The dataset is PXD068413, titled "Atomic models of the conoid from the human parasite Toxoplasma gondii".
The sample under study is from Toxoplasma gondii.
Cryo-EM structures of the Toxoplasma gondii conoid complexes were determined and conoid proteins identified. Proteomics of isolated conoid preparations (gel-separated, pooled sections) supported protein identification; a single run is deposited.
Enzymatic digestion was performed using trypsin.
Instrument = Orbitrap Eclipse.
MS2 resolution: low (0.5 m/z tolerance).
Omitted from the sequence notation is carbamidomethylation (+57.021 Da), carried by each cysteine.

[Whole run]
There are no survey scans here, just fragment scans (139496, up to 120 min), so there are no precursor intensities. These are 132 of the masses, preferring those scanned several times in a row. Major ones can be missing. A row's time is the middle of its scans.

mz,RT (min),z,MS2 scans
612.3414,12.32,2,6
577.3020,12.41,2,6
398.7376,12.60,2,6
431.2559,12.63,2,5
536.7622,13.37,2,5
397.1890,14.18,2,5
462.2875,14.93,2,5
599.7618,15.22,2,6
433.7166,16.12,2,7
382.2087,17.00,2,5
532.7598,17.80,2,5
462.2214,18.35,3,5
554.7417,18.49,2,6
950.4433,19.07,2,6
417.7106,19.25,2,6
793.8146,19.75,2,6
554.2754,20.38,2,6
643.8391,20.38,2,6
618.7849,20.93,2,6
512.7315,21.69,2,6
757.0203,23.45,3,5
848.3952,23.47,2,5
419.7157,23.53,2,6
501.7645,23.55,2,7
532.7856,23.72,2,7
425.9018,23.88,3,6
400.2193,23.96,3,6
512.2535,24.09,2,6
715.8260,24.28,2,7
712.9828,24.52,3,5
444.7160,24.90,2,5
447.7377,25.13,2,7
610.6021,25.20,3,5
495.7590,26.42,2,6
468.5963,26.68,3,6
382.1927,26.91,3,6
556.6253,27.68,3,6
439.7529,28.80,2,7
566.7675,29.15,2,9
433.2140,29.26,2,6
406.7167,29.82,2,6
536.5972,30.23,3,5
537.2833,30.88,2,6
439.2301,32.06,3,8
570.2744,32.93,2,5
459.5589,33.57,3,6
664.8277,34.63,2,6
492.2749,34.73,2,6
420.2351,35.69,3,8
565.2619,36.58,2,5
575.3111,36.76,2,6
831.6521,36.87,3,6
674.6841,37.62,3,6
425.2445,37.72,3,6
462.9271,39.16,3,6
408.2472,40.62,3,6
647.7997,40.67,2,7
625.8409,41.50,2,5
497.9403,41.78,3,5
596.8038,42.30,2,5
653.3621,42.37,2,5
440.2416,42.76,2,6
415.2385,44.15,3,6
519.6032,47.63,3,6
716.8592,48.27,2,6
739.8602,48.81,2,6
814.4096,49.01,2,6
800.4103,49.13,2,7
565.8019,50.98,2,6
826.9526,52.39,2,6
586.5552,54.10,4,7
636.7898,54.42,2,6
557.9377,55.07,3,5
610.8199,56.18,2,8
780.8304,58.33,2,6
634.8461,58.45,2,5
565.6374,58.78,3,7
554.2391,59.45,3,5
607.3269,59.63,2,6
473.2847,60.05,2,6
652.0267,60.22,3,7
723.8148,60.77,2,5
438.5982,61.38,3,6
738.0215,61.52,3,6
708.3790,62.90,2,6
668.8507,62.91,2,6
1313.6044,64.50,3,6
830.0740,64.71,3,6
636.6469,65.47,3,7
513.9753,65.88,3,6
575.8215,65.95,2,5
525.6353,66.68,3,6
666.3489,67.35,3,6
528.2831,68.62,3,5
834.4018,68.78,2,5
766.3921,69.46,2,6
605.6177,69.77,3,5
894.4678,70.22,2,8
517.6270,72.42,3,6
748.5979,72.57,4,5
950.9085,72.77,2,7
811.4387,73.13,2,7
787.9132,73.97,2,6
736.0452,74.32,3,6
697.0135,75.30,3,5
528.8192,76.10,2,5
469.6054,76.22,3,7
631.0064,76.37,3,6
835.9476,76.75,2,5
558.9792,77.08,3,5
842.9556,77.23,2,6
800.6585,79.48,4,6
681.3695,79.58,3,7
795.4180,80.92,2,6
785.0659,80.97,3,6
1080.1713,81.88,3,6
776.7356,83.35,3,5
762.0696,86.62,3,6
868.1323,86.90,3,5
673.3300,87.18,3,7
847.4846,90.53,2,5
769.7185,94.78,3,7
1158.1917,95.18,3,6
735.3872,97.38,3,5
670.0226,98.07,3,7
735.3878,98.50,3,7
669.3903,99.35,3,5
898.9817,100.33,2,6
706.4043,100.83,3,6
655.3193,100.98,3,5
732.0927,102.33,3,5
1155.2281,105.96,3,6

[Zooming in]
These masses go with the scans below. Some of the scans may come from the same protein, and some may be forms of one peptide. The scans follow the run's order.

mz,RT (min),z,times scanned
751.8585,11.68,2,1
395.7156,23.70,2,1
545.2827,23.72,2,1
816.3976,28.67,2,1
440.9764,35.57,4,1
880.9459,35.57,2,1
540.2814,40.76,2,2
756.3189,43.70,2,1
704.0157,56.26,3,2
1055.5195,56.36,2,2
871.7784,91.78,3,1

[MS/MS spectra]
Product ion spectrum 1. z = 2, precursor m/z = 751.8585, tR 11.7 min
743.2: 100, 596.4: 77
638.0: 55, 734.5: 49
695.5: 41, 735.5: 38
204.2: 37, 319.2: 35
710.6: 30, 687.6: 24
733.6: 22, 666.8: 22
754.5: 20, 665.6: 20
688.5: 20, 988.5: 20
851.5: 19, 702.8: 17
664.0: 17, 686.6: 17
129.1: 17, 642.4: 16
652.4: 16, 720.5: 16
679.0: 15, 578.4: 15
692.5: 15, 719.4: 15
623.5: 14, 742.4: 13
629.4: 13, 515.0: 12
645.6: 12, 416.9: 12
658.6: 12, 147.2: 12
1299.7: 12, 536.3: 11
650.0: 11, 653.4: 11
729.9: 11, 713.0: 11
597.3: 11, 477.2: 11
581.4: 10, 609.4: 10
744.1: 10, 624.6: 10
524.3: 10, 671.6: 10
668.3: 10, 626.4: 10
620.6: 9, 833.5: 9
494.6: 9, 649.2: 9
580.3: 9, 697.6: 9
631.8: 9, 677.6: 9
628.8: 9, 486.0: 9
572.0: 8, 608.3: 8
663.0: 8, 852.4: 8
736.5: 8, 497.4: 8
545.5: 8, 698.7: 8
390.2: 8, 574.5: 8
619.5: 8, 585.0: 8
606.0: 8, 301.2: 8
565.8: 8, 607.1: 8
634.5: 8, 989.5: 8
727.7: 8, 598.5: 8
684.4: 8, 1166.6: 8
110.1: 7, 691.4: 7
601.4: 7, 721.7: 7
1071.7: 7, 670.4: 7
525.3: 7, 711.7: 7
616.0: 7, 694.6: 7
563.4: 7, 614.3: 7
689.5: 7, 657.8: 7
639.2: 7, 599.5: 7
Rank 1: IDGGATHTTATSAN(deam)GK
Estimated confidence: confident
Not ruled out: -
Ion assignments: Imm-H 110.1, y1-H2O 129.1, y1 147.2, y2 204.2, y3-H2O 301.2, y3 319.2, y4 390.2, y5 477.2, b6-H2O 497.4, y11++ 545.5, y6 578.4, y13++ 609.4, b7-H2O 634.5, y14++ 638.0, b7 652.4, b15++ 679.0, y15++ 695.5, precursor-H2O++ 743.2, y9 851.5, y9 M+1 852.4, y10 988.5, y10 M+1 989.5, y11-H2O 1071.7, b13-H2O 1166.6, b14 1299.7

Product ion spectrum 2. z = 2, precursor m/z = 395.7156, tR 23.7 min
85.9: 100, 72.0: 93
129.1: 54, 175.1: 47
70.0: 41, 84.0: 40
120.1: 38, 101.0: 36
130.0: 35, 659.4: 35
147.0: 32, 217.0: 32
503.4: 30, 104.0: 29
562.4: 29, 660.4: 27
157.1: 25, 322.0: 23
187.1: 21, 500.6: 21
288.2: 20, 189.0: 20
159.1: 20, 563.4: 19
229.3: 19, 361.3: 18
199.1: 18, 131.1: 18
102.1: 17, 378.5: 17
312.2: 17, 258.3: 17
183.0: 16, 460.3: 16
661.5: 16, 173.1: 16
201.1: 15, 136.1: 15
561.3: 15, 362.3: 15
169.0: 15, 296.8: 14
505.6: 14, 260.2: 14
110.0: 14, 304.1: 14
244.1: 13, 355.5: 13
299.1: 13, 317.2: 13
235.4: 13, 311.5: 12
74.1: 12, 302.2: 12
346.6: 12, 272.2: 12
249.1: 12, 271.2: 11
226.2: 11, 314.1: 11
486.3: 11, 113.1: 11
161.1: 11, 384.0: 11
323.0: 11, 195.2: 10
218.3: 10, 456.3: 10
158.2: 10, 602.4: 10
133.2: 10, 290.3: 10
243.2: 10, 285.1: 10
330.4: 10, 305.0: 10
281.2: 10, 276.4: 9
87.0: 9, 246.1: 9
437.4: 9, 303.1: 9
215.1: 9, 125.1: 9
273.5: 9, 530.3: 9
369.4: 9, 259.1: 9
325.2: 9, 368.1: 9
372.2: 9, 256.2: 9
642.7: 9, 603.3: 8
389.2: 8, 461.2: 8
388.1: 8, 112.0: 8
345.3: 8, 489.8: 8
Rank 1: unidentified

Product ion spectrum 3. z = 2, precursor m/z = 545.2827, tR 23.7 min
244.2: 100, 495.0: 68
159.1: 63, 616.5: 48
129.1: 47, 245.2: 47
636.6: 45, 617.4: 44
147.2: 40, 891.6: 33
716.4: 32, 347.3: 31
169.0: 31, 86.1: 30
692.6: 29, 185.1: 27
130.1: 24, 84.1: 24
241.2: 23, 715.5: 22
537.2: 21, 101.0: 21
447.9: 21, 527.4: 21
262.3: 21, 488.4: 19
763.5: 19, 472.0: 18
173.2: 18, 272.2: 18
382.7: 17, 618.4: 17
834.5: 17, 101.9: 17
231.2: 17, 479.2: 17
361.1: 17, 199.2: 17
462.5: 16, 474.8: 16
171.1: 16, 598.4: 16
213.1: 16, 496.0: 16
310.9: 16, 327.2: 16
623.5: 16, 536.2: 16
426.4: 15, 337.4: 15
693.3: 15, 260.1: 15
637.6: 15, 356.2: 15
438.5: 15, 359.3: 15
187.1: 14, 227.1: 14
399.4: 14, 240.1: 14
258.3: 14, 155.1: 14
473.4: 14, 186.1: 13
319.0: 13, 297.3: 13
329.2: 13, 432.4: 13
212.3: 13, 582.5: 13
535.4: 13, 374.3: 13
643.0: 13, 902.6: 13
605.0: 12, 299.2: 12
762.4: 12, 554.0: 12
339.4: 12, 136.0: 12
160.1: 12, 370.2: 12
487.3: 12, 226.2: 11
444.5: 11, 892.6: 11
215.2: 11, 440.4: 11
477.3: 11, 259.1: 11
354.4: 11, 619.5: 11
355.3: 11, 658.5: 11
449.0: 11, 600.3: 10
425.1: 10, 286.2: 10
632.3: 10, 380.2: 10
Rank 1: TPGAAPTFAEK
Estimated confidence: confident
Not ruled out: -
Ion assignments: y1-H2O 129.1, y1 147.2, a2 171.1, b2 199.2, a4 299.2, b4 327.2, y3 347.3, b5-H2O 380.2, b6-H2O or y4-NH3 477.3, y10++ 495.0, y6 692.6, y7 763.5, y8 834.5, y9 891.6, y9 M+1 892.6

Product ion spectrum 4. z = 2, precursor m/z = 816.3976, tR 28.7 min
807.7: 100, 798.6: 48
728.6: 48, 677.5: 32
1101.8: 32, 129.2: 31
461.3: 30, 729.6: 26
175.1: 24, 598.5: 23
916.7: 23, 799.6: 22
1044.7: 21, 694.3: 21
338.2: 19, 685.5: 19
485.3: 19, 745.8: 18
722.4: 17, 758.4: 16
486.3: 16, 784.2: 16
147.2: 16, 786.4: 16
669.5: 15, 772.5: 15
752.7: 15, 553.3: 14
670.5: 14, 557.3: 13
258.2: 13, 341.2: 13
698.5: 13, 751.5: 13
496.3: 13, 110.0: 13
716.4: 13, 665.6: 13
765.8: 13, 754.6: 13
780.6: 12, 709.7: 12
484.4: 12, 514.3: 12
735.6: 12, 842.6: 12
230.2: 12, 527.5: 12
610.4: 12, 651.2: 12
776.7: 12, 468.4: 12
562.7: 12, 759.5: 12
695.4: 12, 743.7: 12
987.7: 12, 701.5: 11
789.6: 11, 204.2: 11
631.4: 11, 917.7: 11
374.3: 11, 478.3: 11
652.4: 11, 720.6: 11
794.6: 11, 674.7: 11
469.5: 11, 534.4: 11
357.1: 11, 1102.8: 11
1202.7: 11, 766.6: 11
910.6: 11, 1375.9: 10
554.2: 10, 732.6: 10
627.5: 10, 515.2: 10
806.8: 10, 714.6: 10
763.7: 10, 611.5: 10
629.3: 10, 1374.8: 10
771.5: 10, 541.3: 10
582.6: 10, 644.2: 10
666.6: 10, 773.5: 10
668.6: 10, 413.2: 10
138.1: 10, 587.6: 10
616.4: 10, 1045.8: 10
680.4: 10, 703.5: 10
Rank 1: QEDGTGGATSPAVSNLK
Estimated confidence: confident
Not ruled out: -
Ion assignments: y1-H2O 129.2, y1 147.2, a2 230.2, b2 258.2, y3 374.3, b4-NH3 413.2, y4 461.3, b5-NH3 514.3, y6 631.4, b8 716.4, y7 728.6, y7 M+1 729.6, y16++ 752.7, y8-NH3 798.6, y8-NH3 M+1 799.6, precursor-H2O++ 807.7, y9 916.7, y9 M+1 917.7, y10 987.7, y11 1044.7, y11 M+1 1045.8, y12 1101.8, y12 M+1 1102.8, y13 1202.7, y15 1374.8, y15 M+1 1375.9

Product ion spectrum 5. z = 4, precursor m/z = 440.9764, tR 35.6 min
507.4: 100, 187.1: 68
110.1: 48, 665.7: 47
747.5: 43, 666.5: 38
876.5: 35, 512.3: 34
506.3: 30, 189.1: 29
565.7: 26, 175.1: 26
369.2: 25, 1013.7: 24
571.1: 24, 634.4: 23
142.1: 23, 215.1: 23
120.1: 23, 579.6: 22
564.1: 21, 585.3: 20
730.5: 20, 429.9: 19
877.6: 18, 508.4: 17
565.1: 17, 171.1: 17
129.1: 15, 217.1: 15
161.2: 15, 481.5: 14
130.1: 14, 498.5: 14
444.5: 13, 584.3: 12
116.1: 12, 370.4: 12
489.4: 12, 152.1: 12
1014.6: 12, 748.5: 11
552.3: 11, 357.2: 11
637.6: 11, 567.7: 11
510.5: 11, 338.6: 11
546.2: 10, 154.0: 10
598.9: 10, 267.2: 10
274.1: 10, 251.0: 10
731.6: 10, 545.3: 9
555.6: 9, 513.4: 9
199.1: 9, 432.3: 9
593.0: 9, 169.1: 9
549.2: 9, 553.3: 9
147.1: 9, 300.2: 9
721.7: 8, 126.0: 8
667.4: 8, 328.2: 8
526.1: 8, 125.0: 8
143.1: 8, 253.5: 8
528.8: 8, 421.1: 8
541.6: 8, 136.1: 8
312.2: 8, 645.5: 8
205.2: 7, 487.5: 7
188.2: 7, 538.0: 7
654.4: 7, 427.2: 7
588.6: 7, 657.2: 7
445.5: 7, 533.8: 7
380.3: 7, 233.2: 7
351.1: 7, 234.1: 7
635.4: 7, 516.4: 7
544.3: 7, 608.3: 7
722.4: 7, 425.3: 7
Rank 1: LTSEGFIHELQHGHR
Estimated confidence: confident
Not ruled out: -
Ion assignments: Imm-H 110.1, Imm-F 120.1, y1 175.1, a2 187.1, b2 215.1, y2 312.2, y3 369.2, y4 506.3, y8++ 507.4, y9++ 564.1, y5 634.4, y10++ 637.6, y11++ 665.7, y6 747.5, y7 876.5, y7 M+1 877.6

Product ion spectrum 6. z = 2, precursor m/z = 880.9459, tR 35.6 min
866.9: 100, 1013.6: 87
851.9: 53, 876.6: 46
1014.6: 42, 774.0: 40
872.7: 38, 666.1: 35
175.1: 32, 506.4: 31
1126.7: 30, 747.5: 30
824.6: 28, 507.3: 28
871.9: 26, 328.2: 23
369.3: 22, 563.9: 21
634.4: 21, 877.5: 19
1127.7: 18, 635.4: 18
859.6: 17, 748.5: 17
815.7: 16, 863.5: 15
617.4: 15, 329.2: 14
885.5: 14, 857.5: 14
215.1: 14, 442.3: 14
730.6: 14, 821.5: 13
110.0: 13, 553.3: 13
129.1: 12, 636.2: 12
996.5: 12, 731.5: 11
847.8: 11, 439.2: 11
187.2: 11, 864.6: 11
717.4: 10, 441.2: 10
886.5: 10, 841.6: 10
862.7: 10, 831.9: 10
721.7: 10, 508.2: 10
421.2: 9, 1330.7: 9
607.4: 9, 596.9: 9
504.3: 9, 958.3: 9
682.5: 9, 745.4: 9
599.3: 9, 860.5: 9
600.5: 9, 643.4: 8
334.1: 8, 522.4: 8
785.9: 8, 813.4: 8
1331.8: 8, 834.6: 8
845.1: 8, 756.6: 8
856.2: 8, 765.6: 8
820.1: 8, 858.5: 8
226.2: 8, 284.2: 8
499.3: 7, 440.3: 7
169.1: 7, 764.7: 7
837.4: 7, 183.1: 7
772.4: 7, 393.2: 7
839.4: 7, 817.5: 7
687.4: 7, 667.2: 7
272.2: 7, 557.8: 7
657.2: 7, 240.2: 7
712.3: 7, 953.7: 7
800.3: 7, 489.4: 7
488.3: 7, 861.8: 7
Same neutral mass as scan 5, at another charge and at about the same time. Shared peaks include that scan's y1, y3, y4, y5, y6, y7, y9++ and y11++.
Rank 1: LTSEGFIHELQHGHR
Estimated confidence: confident
Not ruled out: -
Ion assignments: Imm-H 110.0, y1 175.1, a2 187.2, b2 215.1, b3-H2O 284.2, y3 369.3, y4-NH3 489.4, y4 506.4, y9++ 563.9, a6 607.4, b6-H2O or y5-NH3 617.4, y5 634.4, b6 635.4, y11++ 666.1, y6 747.5, y13++ 774.0, y14++ 824.6, a8 857.5, precursor-H2O++ 871.9, y7 876.6, y7 M+1 877.5, b8 885.5, b9-H2O or y8-NH3 996.5, y8 1013.6, y9 1126.7, y11 1330.7, y11 M+1 1331.8

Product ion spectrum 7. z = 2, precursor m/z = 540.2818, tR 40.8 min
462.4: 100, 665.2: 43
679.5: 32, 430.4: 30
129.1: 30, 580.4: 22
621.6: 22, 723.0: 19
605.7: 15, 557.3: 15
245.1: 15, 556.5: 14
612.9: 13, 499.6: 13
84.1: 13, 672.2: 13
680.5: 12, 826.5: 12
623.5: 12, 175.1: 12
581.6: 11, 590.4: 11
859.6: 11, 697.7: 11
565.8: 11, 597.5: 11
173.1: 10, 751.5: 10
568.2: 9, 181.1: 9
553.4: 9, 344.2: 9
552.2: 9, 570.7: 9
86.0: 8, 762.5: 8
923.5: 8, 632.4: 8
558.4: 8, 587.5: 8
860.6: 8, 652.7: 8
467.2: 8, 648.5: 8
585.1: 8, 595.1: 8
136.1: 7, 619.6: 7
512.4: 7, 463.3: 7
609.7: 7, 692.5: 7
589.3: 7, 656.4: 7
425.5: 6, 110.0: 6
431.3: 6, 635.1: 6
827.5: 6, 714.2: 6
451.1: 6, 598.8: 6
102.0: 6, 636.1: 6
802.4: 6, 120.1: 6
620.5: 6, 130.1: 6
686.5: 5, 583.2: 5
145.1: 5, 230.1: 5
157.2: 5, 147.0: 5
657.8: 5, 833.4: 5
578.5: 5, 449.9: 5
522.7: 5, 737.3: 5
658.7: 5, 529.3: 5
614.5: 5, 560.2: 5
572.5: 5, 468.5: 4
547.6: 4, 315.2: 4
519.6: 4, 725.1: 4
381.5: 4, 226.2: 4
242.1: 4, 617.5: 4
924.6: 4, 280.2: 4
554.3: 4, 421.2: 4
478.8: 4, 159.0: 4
Rank 1: GVPM(ox)VIYER
Estimated confidence: confident
Not ruled out: -
Ion assignments: Imm-L/I 86.0, a2 129.1, Imm-Y 136.1, y1 175.1, a3 226.2, y7++ 462.4, y3 467.2, y4 580.4, y5 679.5, y5 M+1 680.5, y6 826.5, y6 M+1 827.5, y7 923.5, y7 M+1 924.6

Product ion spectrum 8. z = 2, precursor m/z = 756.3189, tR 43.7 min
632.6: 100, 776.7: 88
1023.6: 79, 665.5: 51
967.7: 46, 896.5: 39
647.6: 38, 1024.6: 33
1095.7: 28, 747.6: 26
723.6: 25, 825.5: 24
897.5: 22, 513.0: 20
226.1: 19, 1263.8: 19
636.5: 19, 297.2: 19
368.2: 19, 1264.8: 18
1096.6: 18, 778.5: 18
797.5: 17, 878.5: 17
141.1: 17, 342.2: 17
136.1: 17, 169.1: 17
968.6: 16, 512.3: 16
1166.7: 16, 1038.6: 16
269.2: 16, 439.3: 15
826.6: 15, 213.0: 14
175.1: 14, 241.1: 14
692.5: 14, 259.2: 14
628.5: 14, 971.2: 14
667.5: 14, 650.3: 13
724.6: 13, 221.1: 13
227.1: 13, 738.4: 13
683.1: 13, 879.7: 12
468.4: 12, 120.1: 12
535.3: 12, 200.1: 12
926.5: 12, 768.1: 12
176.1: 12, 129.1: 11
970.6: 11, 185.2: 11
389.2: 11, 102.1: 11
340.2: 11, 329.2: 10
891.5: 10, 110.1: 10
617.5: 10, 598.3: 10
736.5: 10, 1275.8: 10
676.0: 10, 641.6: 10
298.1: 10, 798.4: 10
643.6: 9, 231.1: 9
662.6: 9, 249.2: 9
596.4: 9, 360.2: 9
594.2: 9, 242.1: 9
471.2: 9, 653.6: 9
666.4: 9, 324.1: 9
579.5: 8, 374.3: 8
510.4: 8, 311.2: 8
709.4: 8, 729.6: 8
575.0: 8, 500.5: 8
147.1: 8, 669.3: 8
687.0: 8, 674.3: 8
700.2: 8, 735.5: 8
Rank 1: ETEEPEFDSAAMR
Estimated confidence: confident
Not ruled out: -
Ion assignments: a1 102.1, Imm-F 120.1, y1 175.1, b2-H2O 213.0, b2 231.1, b3-H2O 342.2, b3 360.2, b4-H2O 471.2, y9++ 512.3, y5 535.3, y6 650.3, precursor-H2O++ 747.6, y7 797.5, y7 M+1 798.4, y8 926.5, y9 1023.6, y9 M+1 1024.6

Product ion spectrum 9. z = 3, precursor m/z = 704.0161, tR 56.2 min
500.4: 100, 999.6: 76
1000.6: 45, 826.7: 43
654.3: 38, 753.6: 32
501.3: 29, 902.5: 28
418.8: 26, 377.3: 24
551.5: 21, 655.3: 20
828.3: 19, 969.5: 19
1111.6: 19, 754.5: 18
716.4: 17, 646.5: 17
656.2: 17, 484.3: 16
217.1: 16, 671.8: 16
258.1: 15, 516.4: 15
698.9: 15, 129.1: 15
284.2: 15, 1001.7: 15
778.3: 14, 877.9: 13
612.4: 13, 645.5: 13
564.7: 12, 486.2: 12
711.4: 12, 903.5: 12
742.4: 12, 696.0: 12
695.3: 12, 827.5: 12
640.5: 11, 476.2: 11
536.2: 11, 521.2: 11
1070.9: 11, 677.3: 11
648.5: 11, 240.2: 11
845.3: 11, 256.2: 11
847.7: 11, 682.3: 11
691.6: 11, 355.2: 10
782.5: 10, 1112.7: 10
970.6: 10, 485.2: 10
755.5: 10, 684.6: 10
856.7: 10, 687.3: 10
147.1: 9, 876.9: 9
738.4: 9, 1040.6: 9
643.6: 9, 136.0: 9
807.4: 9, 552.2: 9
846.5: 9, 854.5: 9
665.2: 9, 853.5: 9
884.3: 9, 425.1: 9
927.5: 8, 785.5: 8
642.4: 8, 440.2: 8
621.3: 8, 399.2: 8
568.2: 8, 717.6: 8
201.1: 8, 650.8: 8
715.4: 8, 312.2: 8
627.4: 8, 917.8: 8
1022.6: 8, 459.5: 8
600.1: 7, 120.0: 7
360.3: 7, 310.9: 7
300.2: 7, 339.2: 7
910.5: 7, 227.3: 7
Rank 1: DPSVSPAVTDAAPGEAEGVAAAK
Estimated confidence: confident
Not ruled out: -
Ion assignments: y1 147.1, y2-NH3 201.1, b3 300.2, y4 360.3, b4 399.2, y5 459.5, b5 486.2, y11++ 500.4, y6 516.4, y7-H2O 627.4, y7 645.5, b7 654.3, b7 M+1 655.3, y8 716.4, y8 M+1 717.6, b18++ 826.7, b9 854.5, y19++ 856.7, y10 902.5, y10 M+1 903.5, b10 969.5, b10 M+1 970.6, y11 999.6, y11 M+1 1000.6, b11-H2O 1022.6, b11 1040.6, b12 1111.6, b12 M+1 1112.7

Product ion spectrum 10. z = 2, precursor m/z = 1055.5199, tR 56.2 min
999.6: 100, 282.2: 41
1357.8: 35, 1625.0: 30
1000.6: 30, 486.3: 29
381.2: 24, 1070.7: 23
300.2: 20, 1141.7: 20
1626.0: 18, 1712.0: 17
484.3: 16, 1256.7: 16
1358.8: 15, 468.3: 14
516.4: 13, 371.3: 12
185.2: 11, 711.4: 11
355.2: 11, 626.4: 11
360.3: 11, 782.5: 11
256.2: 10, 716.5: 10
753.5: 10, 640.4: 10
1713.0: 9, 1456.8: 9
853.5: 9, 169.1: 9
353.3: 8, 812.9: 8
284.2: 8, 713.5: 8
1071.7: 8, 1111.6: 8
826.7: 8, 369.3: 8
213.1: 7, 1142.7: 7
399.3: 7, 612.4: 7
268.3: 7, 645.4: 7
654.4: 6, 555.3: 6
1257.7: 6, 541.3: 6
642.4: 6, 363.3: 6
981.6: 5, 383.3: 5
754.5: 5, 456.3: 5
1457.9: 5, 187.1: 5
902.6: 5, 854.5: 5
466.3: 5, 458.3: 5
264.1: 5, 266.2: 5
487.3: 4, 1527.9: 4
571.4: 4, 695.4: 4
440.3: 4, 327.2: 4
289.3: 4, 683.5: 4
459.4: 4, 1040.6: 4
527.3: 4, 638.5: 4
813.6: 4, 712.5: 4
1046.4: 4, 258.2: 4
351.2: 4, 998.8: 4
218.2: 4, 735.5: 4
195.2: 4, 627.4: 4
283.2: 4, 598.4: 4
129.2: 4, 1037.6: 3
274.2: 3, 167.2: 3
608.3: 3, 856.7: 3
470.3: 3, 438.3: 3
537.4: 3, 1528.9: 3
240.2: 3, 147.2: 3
The same neutral mass as scan 9, at another charge and at about the same time. The peaks in common include that scan's y1, y4, y6, y7, y8, y10, y11 and y19++.
Rank 1: DPSVSPAVTDAAPGEAEGVAAAK
Estimated confidence: confident
Not ruled out: -
Ion assignments: y1-H2O 129.2, y1 147.2, a2 185.2, b2-H2O 195.2, b2 213.1, y2 218.2, b3-H2O 282.2, y3 289.3, b3 300.2, y4 360.3, a4 371.3, b4-H2O 381.2, b4 399.3, a5 458.3, b5-H2O 468.3, b5 486.3, b5 M+1 487.3, y6 516.4, a6 555.3, y13++ 571.4, a7 626.4, y7 645.4, b7 654.4, y8 716.5, b8-H2O 735.5, b8 753.5, b8 M+1 754.5, b9 854.5, y19++ 856.7, y10 902.6, y11-H2O 981.6, y11 999.6, y11 M+1 1000.6, b11 1040.6, y12 1070.7, y12 M+1 1071.7, b12 1111.6, y13 1141.7, y13 M+1 1142.7, y14 1256.7, y14 M+1 1257.7, y15 1357.8, y15 M+1 1358.8, y16 1456.8, y16 M+1 1457.9, y17 1527.9, y17 M+1 1528.9, y18 1625.0, y18 M+1 1626.0, y19 1712.0, y19 M+1 1713.0

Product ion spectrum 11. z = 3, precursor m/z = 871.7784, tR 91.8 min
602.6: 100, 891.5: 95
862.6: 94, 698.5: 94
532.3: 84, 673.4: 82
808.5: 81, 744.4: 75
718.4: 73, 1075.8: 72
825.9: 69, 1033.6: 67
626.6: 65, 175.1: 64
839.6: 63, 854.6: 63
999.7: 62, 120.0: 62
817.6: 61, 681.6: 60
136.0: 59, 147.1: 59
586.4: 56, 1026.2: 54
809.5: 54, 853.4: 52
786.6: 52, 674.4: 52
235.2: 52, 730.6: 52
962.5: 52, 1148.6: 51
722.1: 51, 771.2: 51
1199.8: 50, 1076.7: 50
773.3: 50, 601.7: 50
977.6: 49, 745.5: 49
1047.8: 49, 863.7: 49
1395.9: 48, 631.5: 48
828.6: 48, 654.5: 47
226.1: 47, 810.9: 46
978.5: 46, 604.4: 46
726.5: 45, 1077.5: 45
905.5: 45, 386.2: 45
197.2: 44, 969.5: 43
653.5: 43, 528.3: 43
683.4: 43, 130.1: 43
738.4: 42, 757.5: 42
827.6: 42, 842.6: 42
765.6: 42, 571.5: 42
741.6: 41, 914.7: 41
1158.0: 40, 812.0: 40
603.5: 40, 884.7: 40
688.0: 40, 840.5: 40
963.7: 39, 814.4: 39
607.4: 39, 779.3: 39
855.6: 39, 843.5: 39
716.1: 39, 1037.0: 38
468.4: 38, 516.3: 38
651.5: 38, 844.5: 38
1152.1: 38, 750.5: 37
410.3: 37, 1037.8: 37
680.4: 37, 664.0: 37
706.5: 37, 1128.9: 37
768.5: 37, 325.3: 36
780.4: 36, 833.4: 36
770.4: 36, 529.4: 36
Rank 1: GDGLLVADPLSVGGTLDAAM(ox)ASGGPTVR
Estimated confidence: confident
Not ruled out: -
Ion assignments: y1 175.1, y5 529.4, y6 586.4, b14++ 626.6, y7 673.4, y8 744.4, y9 891.5, y10 962.5, y10 M+1 963.7, y11 1033.6, y12 1148.6

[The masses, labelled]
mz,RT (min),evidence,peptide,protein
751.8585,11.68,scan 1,IDGGATHTTATSAN(deam)GK,Nuclear factor NF4 (A0A125YNJ5)
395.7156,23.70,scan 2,unlabelled,-
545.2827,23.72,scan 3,TPGAAPTFAEK,Uncharacterized protein (A0A125YVR5)
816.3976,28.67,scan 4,QEDGTGGATSPAVSNLK,Nuclear factor NF4 (A0A125YNJ5)
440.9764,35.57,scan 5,LTSEGFIHELQHGHR,Nuclear factor NF4 (A0A125YNJ5)
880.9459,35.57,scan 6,LTSEGFIHELQHGHR,Nuclear factor NF4 (A0A125YNJ5)
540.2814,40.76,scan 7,GVPM(ox)VIYER,Nuclear factor NF4 (A0A125YNJ5)
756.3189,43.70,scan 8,ETEEPEFDSAAMR,Nuclear factor NF4 (A0A125YNJ5)
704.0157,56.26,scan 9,DPSVSPAVTDAAPGEAEGVAAAK,Nuclear factor NF4 (A0A125YNJ5)
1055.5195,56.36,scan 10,DPSVSPAVTDAAPGEAEGVAAAK,Nuclear factor NF4 (A0A125YNJ5)
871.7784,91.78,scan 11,GDGLLVADPLSVGGTLDAAM(ox)ASGGPTVR,Uncharacterized protein (A0A125YVR5)

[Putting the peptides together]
- Scans 1, 4, 5, 6, 7, 8, 9 and 10: 6 peptides of Nuclear factor NF4 (TGME49_205580, A0A125YNJ5). These scans cover residues 56-72, 112-124, 221-244, 345-367 and 386-401 of its 497 residues.
- Scans 3 and 11: 2 peptides of Uncharacterized protein (TGME49_211250, A0A125YVR5). These scans cover residues 44-82 of its 275 residues.